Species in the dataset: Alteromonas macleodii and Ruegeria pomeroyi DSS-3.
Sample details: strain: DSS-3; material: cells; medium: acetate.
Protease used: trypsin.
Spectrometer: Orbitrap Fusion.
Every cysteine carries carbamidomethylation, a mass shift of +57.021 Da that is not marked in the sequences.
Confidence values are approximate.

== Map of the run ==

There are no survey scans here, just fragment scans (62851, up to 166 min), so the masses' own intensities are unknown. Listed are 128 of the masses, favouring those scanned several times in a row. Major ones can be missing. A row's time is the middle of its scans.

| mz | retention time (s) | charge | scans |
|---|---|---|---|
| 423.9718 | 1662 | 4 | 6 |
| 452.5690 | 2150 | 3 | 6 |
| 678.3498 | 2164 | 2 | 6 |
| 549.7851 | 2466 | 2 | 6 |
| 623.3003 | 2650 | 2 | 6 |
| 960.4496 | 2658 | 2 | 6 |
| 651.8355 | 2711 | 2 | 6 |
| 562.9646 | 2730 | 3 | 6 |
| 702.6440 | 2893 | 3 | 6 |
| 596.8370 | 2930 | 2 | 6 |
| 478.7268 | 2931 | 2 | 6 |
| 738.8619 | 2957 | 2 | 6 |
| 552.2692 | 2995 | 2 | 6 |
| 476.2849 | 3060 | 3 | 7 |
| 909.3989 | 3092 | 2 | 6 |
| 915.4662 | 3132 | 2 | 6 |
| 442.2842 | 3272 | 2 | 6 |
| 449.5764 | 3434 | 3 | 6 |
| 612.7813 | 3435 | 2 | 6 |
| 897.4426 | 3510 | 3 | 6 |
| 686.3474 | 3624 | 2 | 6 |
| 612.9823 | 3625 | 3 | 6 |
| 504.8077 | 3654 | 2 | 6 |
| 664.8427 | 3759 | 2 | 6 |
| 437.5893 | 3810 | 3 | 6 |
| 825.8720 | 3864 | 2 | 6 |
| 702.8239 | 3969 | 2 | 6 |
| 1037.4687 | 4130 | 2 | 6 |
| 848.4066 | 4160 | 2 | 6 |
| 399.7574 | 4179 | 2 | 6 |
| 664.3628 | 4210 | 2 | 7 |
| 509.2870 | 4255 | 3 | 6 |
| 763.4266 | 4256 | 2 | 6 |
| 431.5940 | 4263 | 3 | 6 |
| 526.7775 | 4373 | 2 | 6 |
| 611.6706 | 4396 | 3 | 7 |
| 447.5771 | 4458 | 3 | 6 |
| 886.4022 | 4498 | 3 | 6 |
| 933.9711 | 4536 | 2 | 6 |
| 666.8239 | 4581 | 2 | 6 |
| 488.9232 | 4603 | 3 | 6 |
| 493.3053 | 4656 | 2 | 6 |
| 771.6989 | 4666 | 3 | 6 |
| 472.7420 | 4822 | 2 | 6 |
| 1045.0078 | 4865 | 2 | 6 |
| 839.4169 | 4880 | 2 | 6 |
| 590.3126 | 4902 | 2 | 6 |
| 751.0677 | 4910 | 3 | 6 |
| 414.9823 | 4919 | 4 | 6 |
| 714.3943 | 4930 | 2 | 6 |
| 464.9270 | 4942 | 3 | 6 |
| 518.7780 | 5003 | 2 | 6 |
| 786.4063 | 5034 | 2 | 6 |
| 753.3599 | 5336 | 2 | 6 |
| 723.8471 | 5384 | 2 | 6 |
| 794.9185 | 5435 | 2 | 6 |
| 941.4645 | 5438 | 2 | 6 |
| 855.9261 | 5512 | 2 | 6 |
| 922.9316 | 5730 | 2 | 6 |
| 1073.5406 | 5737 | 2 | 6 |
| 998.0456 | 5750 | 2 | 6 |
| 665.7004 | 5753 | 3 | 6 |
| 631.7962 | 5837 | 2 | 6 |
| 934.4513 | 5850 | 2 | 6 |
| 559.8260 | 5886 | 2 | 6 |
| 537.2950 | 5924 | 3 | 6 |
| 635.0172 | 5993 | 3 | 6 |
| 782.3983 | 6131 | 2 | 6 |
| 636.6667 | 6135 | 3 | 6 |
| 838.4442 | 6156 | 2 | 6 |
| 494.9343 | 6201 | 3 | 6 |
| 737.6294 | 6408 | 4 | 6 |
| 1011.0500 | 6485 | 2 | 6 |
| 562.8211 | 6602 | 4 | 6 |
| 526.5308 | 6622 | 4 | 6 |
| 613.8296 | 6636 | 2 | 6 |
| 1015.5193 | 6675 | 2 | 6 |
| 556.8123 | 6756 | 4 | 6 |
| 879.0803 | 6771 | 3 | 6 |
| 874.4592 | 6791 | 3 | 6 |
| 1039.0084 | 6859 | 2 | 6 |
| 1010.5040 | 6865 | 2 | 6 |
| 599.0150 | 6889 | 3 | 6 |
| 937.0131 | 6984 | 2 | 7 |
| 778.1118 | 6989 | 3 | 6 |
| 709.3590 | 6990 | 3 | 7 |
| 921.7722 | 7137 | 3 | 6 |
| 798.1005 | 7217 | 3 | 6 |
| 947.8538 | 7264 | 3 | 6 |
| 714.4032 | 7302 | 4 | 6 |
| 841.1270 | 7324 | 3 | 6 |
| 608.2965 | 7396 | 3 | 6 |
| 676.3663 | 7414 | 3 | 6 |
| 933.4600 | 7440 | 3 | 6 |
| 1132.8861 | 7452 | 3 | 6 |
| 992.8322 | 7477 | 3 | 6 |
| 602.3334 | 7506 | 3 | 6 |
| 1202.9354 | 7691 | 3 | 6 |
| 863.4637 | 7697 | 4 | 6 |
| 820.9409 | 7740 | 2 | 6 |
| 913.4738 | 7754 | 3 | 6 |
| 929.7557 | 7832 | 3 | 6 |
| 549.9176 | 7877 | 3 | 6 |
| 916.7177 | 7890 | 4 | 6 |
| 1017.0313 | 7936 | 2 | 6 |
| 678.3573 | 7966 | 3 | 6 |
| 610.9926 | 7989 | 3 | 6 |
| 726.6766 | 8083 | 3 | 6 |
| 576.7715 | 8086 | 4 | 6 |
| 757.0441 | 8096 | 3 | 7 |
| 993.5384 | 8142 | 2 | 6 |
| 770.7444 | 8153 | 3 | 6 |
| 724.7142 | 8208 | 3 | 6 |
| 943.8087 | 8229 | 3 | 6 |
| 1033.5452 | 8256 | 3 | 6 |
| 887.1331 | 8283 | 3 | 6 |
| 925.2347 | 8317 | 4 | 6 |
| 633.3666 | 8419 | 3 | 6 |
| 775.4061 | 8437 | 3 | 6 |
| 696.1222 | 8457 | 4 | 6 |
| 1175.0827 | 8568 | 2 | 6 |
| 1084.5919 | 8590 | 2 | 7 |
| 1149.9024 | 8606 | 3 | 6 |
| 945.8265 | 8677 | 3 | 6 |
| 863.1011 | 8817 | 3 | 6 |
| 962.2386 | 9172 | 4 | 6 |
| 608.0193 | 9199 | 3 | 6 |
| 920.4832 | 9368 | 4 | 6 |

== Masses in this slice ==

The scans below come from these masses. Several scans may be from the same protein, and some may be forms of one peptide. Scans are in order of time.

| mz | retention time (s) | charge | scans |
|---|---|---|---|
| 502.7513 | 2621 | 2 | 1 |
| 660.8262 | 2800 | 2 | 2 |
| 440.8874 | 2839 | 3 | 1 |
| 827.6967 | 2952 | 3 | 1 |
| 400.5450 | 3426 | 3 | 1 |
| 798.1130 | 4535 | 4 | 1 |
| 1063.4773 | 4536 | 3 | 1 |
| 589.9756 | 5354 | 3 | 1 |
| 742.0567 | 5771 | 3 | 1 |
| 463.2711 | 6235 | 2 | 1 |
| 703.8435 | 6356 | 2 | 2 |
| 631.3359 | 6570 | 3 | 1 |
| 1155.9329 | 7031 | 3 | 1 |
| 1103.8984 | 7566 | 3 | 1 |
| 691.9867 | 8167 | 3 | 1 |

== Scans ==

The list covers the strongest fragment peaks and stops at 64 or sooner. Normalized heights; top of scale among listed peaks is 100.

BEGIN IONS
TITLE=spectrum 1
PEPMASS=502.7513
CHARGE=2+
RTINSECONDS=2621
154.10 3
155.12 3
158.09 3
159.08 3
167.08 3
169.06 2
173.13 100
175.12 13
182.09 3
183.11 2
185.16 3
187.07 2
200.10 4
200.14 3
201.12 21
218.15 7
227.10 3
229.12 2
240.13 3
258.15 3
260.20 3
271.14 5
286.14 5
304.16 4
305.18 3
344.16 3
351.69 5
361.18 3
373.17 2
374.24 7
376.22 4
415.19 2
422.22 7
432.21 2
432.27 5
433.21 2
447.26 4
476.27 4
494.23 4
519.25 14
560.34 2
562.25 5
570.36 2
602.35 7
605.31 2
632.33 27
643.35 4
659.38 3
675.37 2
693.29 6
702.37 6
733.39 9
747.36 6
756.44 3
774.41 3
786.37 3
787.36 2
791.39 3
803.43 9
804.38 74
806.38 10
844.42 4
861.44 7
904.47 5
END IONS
Annotated peaks:
y_1+ +R 175.12
y_2+ +E 304.16
y_3+ +G 361.18
y_5+ +SA 519.25
y_6+ +L 632.33
y_7+ +D 747.36
y_8+ +G 804.38
b_2+ +TV 201.12
b_3+ +G 258.15
b_4+ +D 373.17
y_1-NH3+ 158.09
y_3-NH3+ 344.16
y_4-NH3+ 415.19
y_8-H2O+ 786.37
y_8-NH3+ 787.36
b_2-H2O+ 183.11
b_3-H2O+ 240.13
a_2+ 173.13
internal-SA 159.08
internal-GE-H2O 169.06
internal-GE 187.07
internal-DL 229.12
internal-GDL 286.14
Hits:
1) TVGDLSAGER: almost certain
Protein: Sugar ABC transporter, ATP-binding protein (SPO0651, Q5LVP9)
Looks chimeric with: AAQMVEGVAK (2+, m/z 502.26): y_2+ 218.15, b_3+ 271.14, y_4+ 374.24, y_6+ 602.35, y_7+ 733.39

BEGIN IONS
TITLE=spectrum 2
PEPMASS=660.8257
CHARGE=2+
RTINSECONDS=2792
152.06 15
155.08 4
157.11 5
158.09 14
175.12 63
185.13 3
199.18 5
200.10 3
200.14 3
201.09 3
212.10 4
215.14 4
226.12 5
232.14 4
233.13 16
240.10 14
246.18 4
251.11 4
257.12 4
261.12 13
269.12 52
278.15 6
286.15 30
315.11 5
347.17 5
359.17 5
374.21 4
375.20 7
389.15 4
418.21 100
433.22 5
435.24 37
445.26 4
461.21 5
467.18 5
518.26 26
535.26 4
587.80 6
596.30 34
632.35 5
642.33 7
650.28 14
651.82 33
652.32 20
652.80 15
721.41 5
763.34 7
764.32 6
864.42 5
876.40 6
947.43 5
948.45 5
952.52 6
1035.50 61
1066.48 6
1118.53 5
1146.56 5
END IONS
Annotated peaks:
y_1+ +R 175.12
y_3+ +QA 374.21
y_4+ +A 445.26
y_6+ +YI 721.41
y_9+ +PGC 1035.50
y_9++ 518.26
y_10++ +R 596.30
b_2+ +ER 286.15
b_7+ 876.40
b_8+ +A 947.43
b_10+ +QA 1146.56
y_1-H2O+ 157.11
y_1-NH3+ 158.09
y_7-NH3+ 864.42
y_8-NH3++ 461.21
y_10-NH3++ 587.80
b_2-NH3+ 269.12
a_10+ 1118.53
precursor-H2O++ 651.82
precursor-NH3++ 652.32
internal-PG 155.08
internal-IA 185.13
internal-AQ 200.10
internal-PGC 315.11
Hits:
1) ERPGCYIAQAR: almost certain
Protein: Hemolysin, putative (SPOA0009, Q5LLL1)

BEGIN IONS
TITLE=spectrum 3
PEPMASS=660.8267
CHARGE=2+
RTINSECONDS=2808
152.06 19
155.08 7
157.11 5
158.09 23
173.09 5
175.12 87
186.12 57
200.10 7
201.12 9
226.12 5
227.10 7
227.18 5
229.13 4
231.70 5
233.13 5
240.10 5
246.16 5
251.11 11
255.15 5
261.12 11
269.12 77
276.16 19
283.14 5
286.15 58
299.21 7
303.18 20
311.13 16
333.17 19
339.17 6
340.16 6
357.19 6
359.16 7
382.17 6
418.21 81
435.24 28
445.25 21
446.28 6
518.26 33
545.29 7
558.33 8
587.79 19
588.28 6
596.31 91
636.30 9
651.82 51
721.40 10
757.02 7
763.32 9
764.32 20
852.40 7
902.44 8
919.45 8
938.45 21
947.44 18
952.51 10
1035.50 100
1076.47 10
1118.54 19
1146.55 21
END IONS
The same precursor as scan 2 and at about the same time. Recurring here: scan 2's b_2+, b_8+, b_10+, y_1+, y_4+, y_9+, y_9++ and y_10++.
Annotated peaks:
y_1+ +R 175.12
y_2+ +A 246.16
y_4+ +AQ 445.25
y_5+ +I 558.33
y_6+ +Y 721.40
y_8+ +GC 938.45
y_9+ +P 1035.50
y_9++ 518.26
y_10++ +R 596.31
b_2+ +ER 286.15
b_6+ 763.32
b_8+ +IA 947.44
b_10+ +QA 1146.55
y_1-H2O+ 157.11
y_1-NH3+ 158.09
y_2-NH3+ 229.13
y_3-NH3+ 357.19
y_10-NH3++ 587.79
b_2-NH3+ 269.12
a_10+ 1118.54
precursor-H2O++ 651.82
internal-PG 155.08
internal-AQ 200.10
Hits:
1) ERPGCYIAQAR: almost certain
Protein: Hemolysin, putative (SPOA0009, Q5LLL1)

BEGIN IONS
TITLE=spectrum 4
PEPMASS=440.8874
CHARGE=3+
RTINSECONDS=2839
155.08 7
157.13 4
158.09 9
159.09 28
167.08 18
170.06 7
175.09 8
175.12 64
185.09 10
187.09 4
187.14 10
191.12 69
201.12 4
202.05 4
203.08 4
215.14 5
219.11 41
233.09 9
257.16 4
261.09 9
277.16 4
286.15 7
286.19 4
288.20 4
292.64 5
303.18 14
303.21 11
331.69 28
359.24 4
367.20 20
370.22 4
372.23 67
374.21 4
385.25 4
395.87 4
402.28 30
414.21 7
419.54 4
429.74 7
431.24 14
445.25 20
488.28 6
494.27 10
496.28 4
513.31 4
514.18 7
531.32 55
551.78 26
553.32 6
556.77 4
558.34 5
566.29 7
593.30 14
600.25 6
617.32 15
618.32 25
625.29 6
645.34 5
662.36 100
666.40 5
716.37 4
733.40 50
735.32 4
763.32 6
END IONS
The same neutral mass as scan 3, at another charge. The peaks in common include scan 3's b_2+, b_6+, y_1+, y_4+ and y_5+.
Annotated peaks:
y_1+ +R 175.12
y_3+ +QA 374.21
y_4+ +A 445.25
y_5+ +I 558.34
b_2+ +ER 286.15
b_5+ +PGC 600.25
b_6+ +Y 763.32
y_1-NH3+ 158.09
a_6+ 735.32
Hits:
1) ERPGCYIAQAR: highly likely
Protein: Hemolysin, putative (SPOA0009, Q5LLL1)
Looks chimeric with: FAMEVKR (2+, m/z 440.74): b_2+ 219.11, y_2+ 303.21, y_3+ 402.28, y_4+ 531.32, y_5+ 662.36, y_6+ 733.40

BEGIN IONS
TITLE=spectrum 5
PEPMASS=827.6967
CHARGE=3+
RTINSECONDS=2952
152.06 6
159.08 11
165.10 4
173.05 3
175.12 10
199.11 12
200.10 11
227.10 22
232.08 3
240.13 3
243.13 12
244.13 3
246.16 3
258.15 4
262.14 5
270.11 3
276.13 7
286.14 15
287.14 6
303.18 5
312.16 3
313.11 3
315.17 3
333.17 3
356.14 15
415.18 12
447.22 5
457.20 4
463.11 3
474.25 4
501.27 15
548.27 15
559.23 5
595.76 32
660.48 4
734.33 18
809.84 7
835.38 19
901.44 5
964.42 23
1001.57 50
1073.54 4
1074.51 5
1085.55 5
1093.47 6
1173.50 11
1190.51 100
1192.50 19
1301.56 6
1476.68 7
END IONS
Annotated peaks:
y_2+ +DK 262.14
y_3+ +A 333.17
y_4+ +N 447.22
y_5+ +T 548.27
y_7+ +GE 734.33
y_8+ +T 835.38
y_9+ +E 964.42
y_10+ +E 1093.47
y_11+ +P 1190.51
y_11++ 595.76
b_2+ +GD 173.05
b_3+ +I 286.14
b_4+ +E 415.18
b_6+ +GS 559.23
y_2-H2O+ 244.13
y_3-H2O+ 315.17
y_11-NH3+ 1173.50
y_12-NH3+ 1301.56
a_3+ 258.15
internal-SA 159.08
internal-PE-CO 199.11
internal-AQ 200.10
internal-PE 227.10
internal-IE 243.13
internal-AQS 287.14
internal-PEE 356.14
Hits:
1) GDIEGSSSAAQSAQPEETGETNADK as its M+2 isotope: almost certain
Protein: Hemolysin, putative (SPOA0009, Q5LLL1)

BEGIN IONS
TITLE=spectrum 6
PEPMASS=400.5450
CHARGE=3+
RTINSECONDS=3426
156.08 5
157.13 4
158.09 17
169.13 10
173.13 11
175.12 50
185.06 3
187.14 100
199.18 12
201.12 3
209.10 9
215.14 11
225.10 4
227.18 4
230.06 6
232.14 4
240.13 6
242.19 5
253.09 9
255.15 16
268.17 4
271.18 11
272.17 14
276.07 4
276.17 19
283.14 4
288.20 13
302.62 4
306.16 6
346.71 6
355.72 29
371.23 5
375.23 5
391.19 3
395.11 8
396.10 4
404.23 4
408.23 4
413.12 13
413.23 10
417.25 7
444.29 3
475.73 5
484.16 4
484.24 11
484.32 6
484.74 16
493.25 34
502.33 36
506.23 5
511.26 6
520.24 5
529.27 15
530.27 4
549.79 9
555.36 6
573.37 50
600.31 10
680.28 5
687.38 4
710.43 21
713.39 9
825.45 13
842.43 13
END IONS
Annotated peaks:
y_1+ +R 175.12
y_2+ +L 288.20
y_4+ +TI 502.33
y_5+ +A 573.37
y_6+ +H 710.43
y_6++ 355.72
y_7+ +D 825.45
y_7++ 413.23
y_8++ +C 493.25
y_9++ +L 549.79
b_2+ +TL 215.14
y_1-NH3+ 158.09
y_2-NH3+ 271.18
y_5-H2O+ 555.36
y_6-H2O++ 346.71
y_7-H2O++ 404.23
y_8-H2O++ 484.24
y_8-NH3++ 484.74
b_6-H2O+ 680.28
a_2+ 187.14
internal-HA 209.10
internal-DH-CO 225.10
internal-DH 253.09
internal-CD 276.07
internal-CDH 413.12
internal-CDHA 484.16
Hits:
1) TLCDHATILR: almost certain
Protein: Sugar ABC transporter, ATP-binding protein (SPO0651, Q5LVP9)
Looks chimeric with: ILKEIAEGAPR (3+, m/z 399.57): b_2+ 227.18, y_2+ 272.17, b_4+ 484.32, y_5+ 529.27, y_6+ 600.31, y_7+ 713.39, y_8+ 842.43

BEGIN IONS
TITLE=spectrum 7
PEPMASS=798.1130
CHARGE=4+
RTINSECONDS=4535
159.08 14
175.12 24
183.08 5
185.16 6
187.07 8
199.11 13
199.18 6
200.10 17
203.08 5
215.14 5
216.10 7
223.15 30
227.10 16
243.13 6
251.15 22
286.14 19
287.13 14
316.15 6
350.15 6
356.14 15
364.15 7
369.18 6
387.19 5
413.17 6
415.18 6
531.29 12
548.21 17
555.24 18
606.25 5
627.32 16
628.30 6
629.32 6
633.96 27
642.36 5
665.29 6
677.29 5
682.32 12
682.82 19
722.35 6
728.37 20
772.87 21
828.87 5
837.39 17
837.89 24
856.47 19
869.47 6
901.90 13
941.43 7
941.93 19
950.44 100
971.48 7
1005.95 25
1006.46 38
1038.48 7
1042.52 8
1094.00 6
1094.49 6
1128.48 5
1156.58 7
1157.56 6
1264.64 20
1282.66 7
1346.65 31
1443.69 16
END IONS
Annotated peaks:
y_1+ +R 175.12
y_5+ 627.32
y_6+ +T 728.37
y_7+ +K 856.47
y_8+ +D 971.48
y_9+ +A 1042.52
y_10+ +N 1156.58
y_11++ +T 629.32
y_13+ +GE 1443.69
y_13++ 722.35
y_14++ +T 772.87
y_15++ +E 837.39
y_16++ +E 901.90
y_17++ +P 950.44
y_17+++ 633.96
b_3+ +GDI 286.14
b_4+ +E 415.18
y_15-NH3++ 828.87
y_17-H2O++ 941.43
y_17-NH3++ 941.93
y_18-NH3++ 1005.95
a_4+ 387.19
internal-SA 159.08
internal-EG 187.07
internal-PE-CO 199.11
internal-AQ 200.10
internal-IE-CO 215.14
internal-QS 216.10
internal-PE 227.10
internal-IE 243.13
internal-AQS 287.13
internal-PEE 356.14
y_15++ isotope 837.89
y_18-NH3++ isotope 1006.46
Hits:
1) GDIEGSSSAAQSAQPEETGETNADKTGFFTR as its M+1 isotope: highly likely
Protein: Hemolysin, putative (SPOA0009, Q5LLL1)

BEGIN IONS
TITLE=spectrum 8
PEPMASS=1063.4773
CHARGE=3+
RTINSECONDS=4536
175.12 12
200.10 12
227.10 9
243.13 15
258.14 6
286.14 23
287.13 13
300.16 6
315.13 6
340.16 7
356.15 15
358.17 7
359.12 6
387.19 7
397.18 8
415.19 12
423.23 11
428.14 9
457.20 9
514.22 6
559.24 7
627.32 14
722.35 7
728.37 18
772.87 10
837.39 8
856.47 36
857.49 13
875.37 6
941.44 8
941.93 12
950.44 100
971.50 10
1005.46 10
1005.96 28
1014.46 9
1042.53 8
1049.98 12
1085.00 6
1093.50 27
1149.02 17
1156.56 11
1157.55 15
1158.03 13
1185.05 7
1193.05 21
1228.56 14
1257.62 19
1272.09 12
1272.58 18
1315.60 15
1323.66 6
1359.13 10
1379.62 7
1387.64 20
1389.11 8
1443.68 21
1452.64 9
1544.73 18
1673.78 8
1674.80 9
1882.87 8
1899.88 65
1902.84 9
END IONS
Annotated peaks:
y_1+ +R 175.12
y_3+ +FT 423.23
y_5+ +GF 627.32
y_6+ +T 728.37
y_7+ +K 856.47
y_8+ +D 971.50
y_9+ +A 1042.53
y_10+ +N 1156.56
y_11+ +T 1257.62
y_13+ +GE 1443.68
y_13++ 722.35
y_14+ +T 1544.73
y_14++ 772.87
y_15+ +E 1673.78
y_15++ 837.39
y_17+ +PE 1899.88
y_17++ 950.44
y_18++ +Q 1014.46
y_19++ +A 1049.98
y_20++ +S 1093.50
y_21++ +Q 1157.55
y_22++ +A 1193.05
y_23++ +A 1228.56
y_24++ +S 1272.09
y_25++ +S 1315.60
y_26++ +S 1359.13
y_27++ +G 1387.64
b_3+ +GDI 286.14
b_4+ +E 415.19
b_6+ +GS 559.24
b_10+ 875.37
y_17-NH3+ 1882.87
y_17-H2O++ 941.44
y_17-NH3++ 941.93
y_18-H2O++ 1005.46
y_18-NH3++ 1005.96
y_20-NH3++ 1085.00
y_21-NH3++ 1149.02
b_4-H2O+ 397.18
a_3+ 258.14
a_4+ 387.19
internal-AQ 200.10
internal-PE 227.10
internal-IE 243.13
internal-AQS 287.13
internal-IEG 300.16
internal-PEE 356.15
internal-SAAQ 358.17
internal-PEET 457.20
y_15+ isotope 1674.80
Hits:
1) GDIEGSSSAAQSAQPEETGETNADKTGFFTR: almost certain
Protein: Hemolysin, putative (SPOA0009, Q5LLL1)

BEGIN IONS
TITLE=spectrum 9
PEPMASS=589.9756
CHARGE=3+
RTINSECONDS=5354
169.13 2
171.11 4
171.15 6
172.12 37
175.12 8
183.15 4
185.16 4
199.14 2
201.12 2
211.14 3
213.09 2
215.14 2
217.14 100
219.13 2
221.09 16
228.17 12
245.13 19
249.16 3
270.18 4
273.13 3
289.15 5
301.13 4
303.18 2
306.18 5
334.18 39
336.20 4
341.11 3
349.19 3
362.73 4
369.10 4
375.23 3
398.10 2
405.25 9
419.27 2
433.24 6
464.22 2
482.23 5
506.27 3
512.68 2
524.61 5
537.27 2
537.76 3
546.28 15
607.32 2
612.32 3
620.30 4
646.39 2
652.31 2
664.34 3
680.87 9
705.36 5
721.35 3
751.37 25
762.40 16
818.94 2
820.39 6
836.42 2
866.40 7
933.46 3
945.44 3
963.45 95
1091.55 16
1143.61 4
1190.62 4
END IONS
Annotated peaks:
y_1+ +R 175.12
y_3+ +SL 375.23
y_4+ +M 506.27
y_5+ +T 607.32
y_6+ +G 664.34
y_7+ +S 751.37
y_8+ +D 866.40
y_9+ +P 963.45
y_9++ 482.23
y_10+ +K 1091.55
y_10++ 546.28
y_11+ +V 1190.62
y_13++ +GL 680.87
y_14++ +Y 762.40
y_15++ +I 818.94
b_2+ +MI 245.13
y_9-H2O+ 945.44
y_10-H2O++ 537.27
y_10-NH3++ 537.76
a_2+ 217.14
internal-GL 171.11
internal-SL 201.12
internal-PD 213.09
internal-YG 221.09
internal-VK 228.17
internal-GLV 270.18
internal-IYG 334.18
internal-YGLV 433.24
Hits:
1) MIYGLVKPDSGTMSLR: almost certain
Protein: Sugar ABC transporter, ATP-binding protein (SPO0651, Q5LVP9)

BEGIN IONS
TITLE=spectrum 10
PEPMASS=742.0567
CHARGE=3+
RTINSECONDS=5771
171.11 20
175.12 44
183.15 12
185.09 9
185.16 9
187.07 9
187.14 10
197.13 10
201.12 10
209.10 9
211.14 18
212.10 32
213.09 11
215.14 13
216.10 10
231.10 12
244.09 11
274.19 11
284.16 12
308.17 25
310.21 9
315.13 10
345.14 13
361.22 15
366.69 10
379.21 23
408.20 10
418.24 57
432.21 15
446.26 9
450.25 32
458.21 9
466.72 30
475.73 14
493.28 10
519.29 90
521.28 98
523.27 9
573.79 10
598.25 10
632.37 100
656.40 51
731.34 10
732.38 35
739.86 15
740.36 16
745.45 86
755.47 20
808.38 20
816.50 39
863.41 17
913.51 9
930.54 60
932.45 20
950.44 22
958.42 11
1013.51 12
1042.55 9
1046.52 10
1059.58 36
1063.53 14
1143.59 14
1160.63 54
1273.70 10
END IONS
Annotated peaks:
y_1+ +R 175.12
y_2+ +V 274.19
y_3+ +S 361.22
y_4+ +G 418.24
y_5+ +T 519.29
y_6+ +L 632.37
y_7+ +L 745.45
y_8+ +A 816.50
y_9+ +N 930.54
y_10+ +E 1059.58
y_11+ +T 1160.63
y_12+ +L 1273.70
b_2+ +LG 171.11
b_3+ +H 308.17
b_4+ +A 379.21
b_5+ +A 450.25
b_6+ +A 521.28
b_8+ +PN 732.38
b_8++ 366.69
b_9+ +M 863.41
b_9++ 432.21
b_10+ +S 950.44
b_10++ 475.73
b_11+ +L 1063.53
b_15++ 739.86
y_9-NH3+ 913.51
y_10-NH3+ 1042.55
y_11-NH3+ 1143.59
b_10-H2O+ 932.45
b_10-H2O++ 466.72
b_11-H2O++ 523.27
b_12-H2O++ 573.79
b_15-NH3++ 731.34
a_6+ 493.28
internal-LT-CO 187.14
internal-LT-H2O 197.13
internal-SL 201.12
internal-HA 209.10
internal-PN 212.10
internal-TE-H2O 213.09
internal-LT 215.14
internal-EN-CO 216.10
internal-TE 231.10
internal-EN 244.09
internal-ENA 315.13
internal-TEN 345.14
b_15++ isotope 740.36
Hits:
1) LGHAAAPNMSLTENALLTGSVR as its M+1 isotope: almost certain
Protein: Sugar ABC transporter, ATP-binding protein (SPO0651, Q5LVP9)

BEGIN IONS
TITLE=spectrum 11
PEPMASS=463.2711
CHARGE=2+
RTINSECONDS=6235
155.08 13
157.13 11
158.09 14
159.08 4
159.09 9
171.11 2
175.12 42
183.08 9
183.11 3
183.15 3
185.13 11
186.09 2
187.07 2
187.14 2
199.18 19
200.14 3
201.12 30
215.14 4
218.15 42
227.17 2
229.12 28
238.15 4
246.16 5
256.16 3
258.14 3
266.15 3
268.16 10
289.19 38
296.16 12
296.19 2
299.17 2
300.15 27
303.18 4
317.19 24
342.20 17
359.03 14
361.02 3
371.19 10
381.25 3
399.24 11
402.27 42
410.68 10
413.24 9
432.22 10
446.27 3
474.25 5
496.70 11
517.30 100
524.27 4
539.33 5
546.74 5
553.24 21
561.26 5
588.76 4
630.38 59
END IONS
Annotated peaks:
y_2+ +AK 218.15
y_3+ +A 289.19
y_4+ +L 402.27
y_5+ +D 517.30
y_6+ +L 630.38
b_2+ +(pyro)-QA 183.08
b_3+ +L 296.16
b_5+ +LD 524.27
y_2-H2O+ 200.14
y_2-NH3+ 201.12
a_2+ 155.08
a_3+ 268.16
internal-AL-CO 157.13
internal-AL 185.13
internal-LL-CO 199.18
internal-LL 227.17
internal-LD 229.12
internal-LAA 256.16
internal-DLA 300.15
internal-LLD 342.20
internal-DLAA 371.19
internal-ALLD 413.24
Hits:
1) (pyro)-QALLDLAAK: almost certain
Protein: Sugar ABC transporter, ATP-binding protein (SPO0651, Q5LVP9)

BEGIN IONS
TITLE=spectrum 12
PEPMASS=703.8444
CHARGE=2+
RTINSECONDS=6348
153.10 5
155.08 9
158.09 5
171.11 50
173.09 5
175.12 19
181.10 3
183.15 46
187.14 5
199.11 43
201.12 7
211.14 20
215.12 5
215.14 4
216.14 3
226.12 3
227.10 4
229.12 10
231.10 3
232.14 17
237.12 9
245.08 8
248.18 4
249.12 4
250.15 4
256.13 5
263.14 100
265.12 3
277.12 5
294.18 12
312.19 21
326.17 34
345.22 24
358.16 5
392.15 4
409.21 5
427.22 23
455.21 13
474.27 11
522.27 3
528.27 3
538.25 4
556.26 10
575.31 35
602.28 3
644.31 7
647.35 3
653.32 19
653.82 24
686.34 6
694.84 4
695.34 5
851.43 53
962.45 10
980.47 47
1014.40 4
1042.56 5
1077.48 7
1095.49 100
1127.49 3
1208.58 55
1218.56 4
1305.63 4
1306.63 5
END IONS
Annotated peaks:
y_1+ +R 175.12
y_2+ +G 232.14
y_3+ +I 345.22
y_4+ +E 474.27
y_5+ +T 575.31
y_7+ +FE 851.43
y_8+ +E 980.47
y_9+ +D 1095.49
y_10+ +L 1208.58
y_11+ +P 1305.63
y_11++ 653.32
b_2+ +TP 199.11
b_3+ +L 312.19
b_4+ +D 427.22
b_5+ +E 556.26
y_1-NH3+ 158.09
y_2-NH3+ 215.12
y_6-H2O+ 686.34
y_8-H2O+ 962.45
y_9-H2O+ 1077.48
y_11-H2O++ 644.31
b_2-H2O+ 181.10
b_3-H2O+ 294.18
b_4-H2O+ 409.21
b_5-H2O+ 538.25
a_2+ 171.11
a_5+ 528.27
precursor-H2O++ 694.84
internal-PL-CO 183.15
internal-LD-CO 201.12
internal-PL 211.14
internal-LD 229.12
internal-ET 231.10
internal-DE 245.08
internal-EF-CO 249.12
internal-EF 277.12
internal-PLD 326.17
internal-LDE 358.16
internal-DEF 392.15
internal-PLDE 455.21
internal-PLDEF 602.28
y_11++ isotope 653.82
precursor-H2O++ isotope 695.34
y_11+ isotope 1306.63
Hits:
1) TPLDEFETEIGR: almost certain
Protein: Hemolysin, putative (SPOA0009, Q5LLL1)

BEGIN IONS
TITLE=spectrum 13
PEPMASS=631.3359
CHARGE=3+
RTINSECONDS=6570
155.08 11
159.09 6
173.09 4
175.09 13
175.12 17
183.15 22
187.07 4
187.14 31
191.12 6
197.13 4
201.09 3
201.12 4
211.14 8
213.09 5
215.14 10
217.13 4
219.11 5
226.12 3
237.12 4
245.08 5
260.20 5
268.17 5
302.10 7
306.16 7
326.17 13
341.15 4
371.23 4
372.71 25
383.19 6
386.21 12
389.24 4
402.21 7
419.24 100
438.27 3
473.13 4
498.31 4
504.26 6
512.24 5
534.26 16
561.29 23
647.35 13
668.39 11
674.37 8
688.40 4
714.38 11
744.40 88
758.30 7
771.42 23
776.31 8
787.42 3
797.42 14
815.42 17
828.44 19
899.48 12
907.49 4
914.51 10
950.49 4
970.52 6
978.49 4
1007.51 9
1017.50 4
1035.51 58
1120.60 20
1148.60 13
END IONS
Annotated peaks:
y_1+ +R 175.12
y_3+ +PF 419.24
y_4+ +D 534.26
y_5+ +L 647.35
y_6+ +P 744.40
y_6++ 372.71
y_8+ +GL 914.51
b_4+ 498.31
b_6+ +SE 714.38
b_7+ +T 815.42
b_8+ +Y 978.49
b_9+ +G 1035.51
b_10+ +L 1148.60
y_3-NH3+ 402.21
b_3-H2O++ 191.12
b_7-H2O+ 797.42
b_9-H2O+ 1017.50
a_8+ 950.49
a_9+ 1007.51
a_10+ 1120.60
internal-LP-CO 183.15
internal-LP 211.14
internal-DP 213.09
internal-GLP 268.17
internal-PLD 326.17
Hits:
1) IREVSETYGLPLDPFR: almost certain
Protein: Sugar ABC transporter, ATP-binding protein (SPO0651, Q5LVP9)
Looks chimeric with: TIEDMDAFAAGPIGDEIK (3+, m/z 631.64): b_2+ 215.14, y_2+ 260.20, y_3+ 389.24, y_5+ 561.29, y_6+ 674.37, y_7+ 771.42, b_7+ 776.31, y_8+ 828.44, y_9+ 899.48, y_10+ 970.52

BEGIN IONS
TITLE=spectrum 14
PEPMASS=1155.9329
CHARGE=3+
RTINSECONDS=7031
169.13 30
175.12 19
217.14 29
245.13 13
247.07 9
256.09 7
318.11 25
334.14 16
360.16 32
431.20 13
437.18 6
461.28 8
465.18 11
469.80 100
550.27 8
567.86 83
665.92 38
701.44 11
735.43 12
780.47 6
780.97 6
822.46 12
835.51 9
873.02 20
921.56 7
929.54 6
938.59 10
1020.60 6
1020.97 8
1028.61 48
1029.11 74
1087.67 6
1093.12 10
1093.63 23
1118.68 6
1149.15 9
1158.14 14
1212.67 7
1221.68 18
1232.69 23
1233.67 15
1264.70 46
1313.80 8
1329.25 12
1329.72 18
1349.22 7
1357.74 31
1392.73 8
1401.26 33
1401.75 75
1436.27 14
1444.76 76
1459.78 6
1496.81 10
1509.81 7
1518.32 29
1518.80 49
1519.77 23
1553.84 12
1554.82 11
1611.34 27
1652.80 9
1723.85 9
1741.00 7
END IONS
Annotated peaks:
y_1+ +R 175.12
y_8+ 938.59
y_8++ 469.80
y_10++ +PV 567.86
y_12++ +PV 665.92
y_13++ +A 701.44
y_15++ +SA 780.47
y_18++ +GGA 873.02
y_19++ +L 929.54
y_21++ +PT 1028.61
y_22++ +E 1093.12
y_25++ +SQQ 1264.70
y_26++ +E 1329.25
y_27++ +G 1357.74
y_28++ +S 1401.26
y_29++ +S 1444.76
y_30++ +F 1518.32
y_31++ +A 1553.84
y_32++ +D 1611.34
b_2+ +IM 245.13
b_3+ +D 360.16
b_4+ +A 431.20
y_8-NH3+ 921.56
y_8-NH3++ 461.28
y_12-NH3+ 1313.80
y_17-H2O++ 835.51
y_24-NH3++ 1212.67
y_27-NH3++ 1349.22
y_28-NH3++ 1392.73
y_29-NH3++ 1436.27
y_30-NH3++ 1509.81
a_2+ 217.14
internal-MD 247.07
internal-MDA 318.11
internal-DAF 334.14
internal-MDAF 465.18
y_15++ isotope 780.97
y_21++ isotope 1029.11
y_22++ isotope 1093.63
y_28++ isotope 1401.75
Hits:
1) IMDAFSSGESQQEPTLGGASAAPVPVPGILNLRR: almost certain
Protein: Hemolysin, putative (SPOA0009, Q5LLL1)

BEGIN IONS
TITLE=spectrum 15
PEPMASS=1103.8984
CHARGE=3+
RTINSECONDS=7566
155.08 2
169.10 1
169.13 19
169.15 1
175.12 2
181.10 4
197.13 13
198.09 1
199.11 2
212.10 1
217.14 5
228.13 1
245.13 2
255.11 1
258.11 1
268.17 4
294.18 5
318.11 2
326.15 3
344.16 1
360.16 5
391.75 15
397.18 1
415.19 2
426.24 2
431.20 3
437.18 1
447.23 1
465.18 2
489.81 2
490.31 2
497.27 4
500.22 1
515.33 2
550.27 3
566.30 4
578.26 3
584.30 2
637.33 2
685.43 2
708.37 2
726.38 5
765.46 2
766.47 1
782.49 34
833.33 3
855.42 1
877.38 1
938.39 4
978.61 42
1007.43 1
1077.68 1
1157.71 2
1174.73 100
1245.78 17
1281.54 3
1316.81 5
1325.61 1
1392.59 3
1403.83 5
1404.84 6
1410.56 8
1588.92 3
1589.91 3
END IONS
Against scan 14, this peptide measures about 156.10 Da lighter. Recurring here: scan 14's b_2+, b_3+, b_4+ and y_1+. Shifted by that mass, divided by the ion's charge: scan 14's y_8+ to 782.49 (y_7+ here), y_8++ to 391.75 (y_7++ here), y_10++ to 489.81 (y_9++ here).
Annotated peaks:
y_1+ +R 175.12
y_4+ +LNL 515.33
y_6+ +GI 685.43
y_7+ +P 782.49
y_7++ 391.75
y_9+ +PV 978.61
y_9++ 489.81
y_10+ +V 1077.68
y_11+ +P 1174.73
y_12+ +A 1245.78
y_13+ +A 1316.81
y_14+ +S 1403.83
y_17+ +GGA 1588.92
b_2+ +IM 245.13
b_3+ +D 360.16
b_4+ +A 431.20
b_5+ +F 578.26
b_9+ 938.39
b_12+ +SQQ 1281.54
b_13+ +E 1410.56
y_7-NH3+ 765.46
y_11-NH3+ 1157.71
b_10-H2O+ 1007.43
b_13-H2O+ 1392.59
a_2+ 217.14
a_5+ 550.27
internal-PG 155.08
internal-AP 169.10
internal-PV-CO 169.13
internal-PT-H2O 181.10
internal-PV 197.13
internal-PT 199.11
internal-LN 228.13
internal-QE 258.11
internal-APV 268.17
internal-PVP 294.18
internal-MDA 318.11
internal-SQQ-H2O 326.15
internal-SQQ 344.16
internal-PTLGG 426.24
internal-MDAF 465.18
internal-PTLGGA 497.27
y_9++ isotope 490.31
y_14+ isotope 1404.84
Hits:
1) IMDAFSSGESQQEPTLGGASAAPVPVPGILNLR: almost certain
Protein: Hemolysin, putative (SPOA0009, Q5LLL1)

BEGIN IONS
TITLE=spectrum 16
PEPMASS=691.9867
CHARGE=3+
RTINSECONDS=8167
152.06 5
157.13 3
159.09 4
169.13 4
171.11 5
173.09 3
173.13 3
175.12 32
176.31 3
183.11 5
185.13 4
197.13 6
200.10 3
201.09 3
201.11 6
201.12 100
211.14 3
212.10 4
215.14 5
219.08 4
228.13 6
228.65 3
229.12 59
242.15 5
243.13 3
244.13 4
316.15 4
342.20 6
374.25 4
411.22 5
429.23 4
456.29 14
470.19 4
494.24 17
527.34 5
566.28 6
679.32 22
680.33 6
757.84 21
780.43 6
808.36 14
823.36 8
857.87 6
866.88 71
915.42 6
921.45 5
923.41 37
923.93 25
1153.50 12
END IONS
Annotated peaks: no assignments
Hits: no peptide assigned

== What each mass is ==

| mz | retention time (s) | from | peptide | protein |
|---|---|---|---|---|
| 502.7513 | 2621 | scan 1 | TVGDLSAGER | Sugar ABC transporter, ATP-binding protein (Q5LVP9) |
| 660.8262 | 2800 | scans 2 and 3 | ERPGCYIAQAR | Hemolysin, putative (Q5LLL1) |
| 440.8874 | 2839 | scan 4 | ERPGCYIAQAR | Hemolysin, putative (Q5LLL1) |
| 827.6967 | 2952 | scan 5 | GDIEGSSSAAQSAQPEETGETNADK as its M+2 isotope | Hemolysin, putative (Q5LLL1) |
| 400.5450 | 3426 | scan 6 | TLCDHATILR | Sugar ABC transporter, ATP-binding protein (Q5LVP9) |
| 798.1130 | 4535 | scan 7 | GDIEGSSSAAQSAQPEETGETNADKTGFFTR as its M+1 isotope | Hemolysin, putative (Q5LLL1) |
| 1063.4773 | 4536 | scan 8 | GDIEGSSSAAQSAQPEETGETNADKTGFFTR | Hemolysin, putative (Q5LLL1) |
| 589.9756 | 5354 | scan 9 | MIYGLVKPDSGTMSLR | Sugar ABC transporter, ATP-binding protein (Q5LVP9) |
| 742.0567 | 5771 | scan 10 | LGHAAAPNMSLTENALLTGSVR as its M+1 isotope | Sugar ABC transporter, ATP-binding protein (Q5LVP9) |
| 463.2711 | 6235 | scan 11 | (pyro)-QALLDLAAK | Sugar ABC transporter, ATP-binding protein (Q5LVP9) |
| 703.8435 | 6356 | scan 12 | TPLDEFETEIGR | Hemolysin, putative (Q5LLL1) |
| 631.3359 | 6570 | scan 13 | IREVSETYGLPLDPFR | Sugar ABC transporter, ATP-binding protein (Q5LVP9) |
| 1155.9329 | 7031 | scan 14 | IMDAFSSGESQQEPTLGGASAAPVPVPGILNLRR | Hemolysin, putative (Q5LLL1) |
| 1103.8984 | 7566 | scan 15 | IMDAFSSGESQQEPTLGGASAAPVPVPGILNLR | Hemolysin, putative (Q5LLL1) |
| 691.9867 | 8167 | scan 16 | unknown | - |

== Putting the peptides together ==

- Scans 1, 6, 9, 10, 11 and 13: 6 peptides of Sugar ABC transporter, ATP-binding protein (SPO0651, Q5LVP9). These scans cover residues 50-65, 118-143, 202-211, 339-360 and 439-447 of its 505 residues.
- Scans 2, 3, 4, 5, 7, 8, 12, 14 and 15: 6 peptides of Hemolysin, putative (SPOA0009, Q5LLL1). These scans cover residues 2-66 and 209-231 of its 295 residues.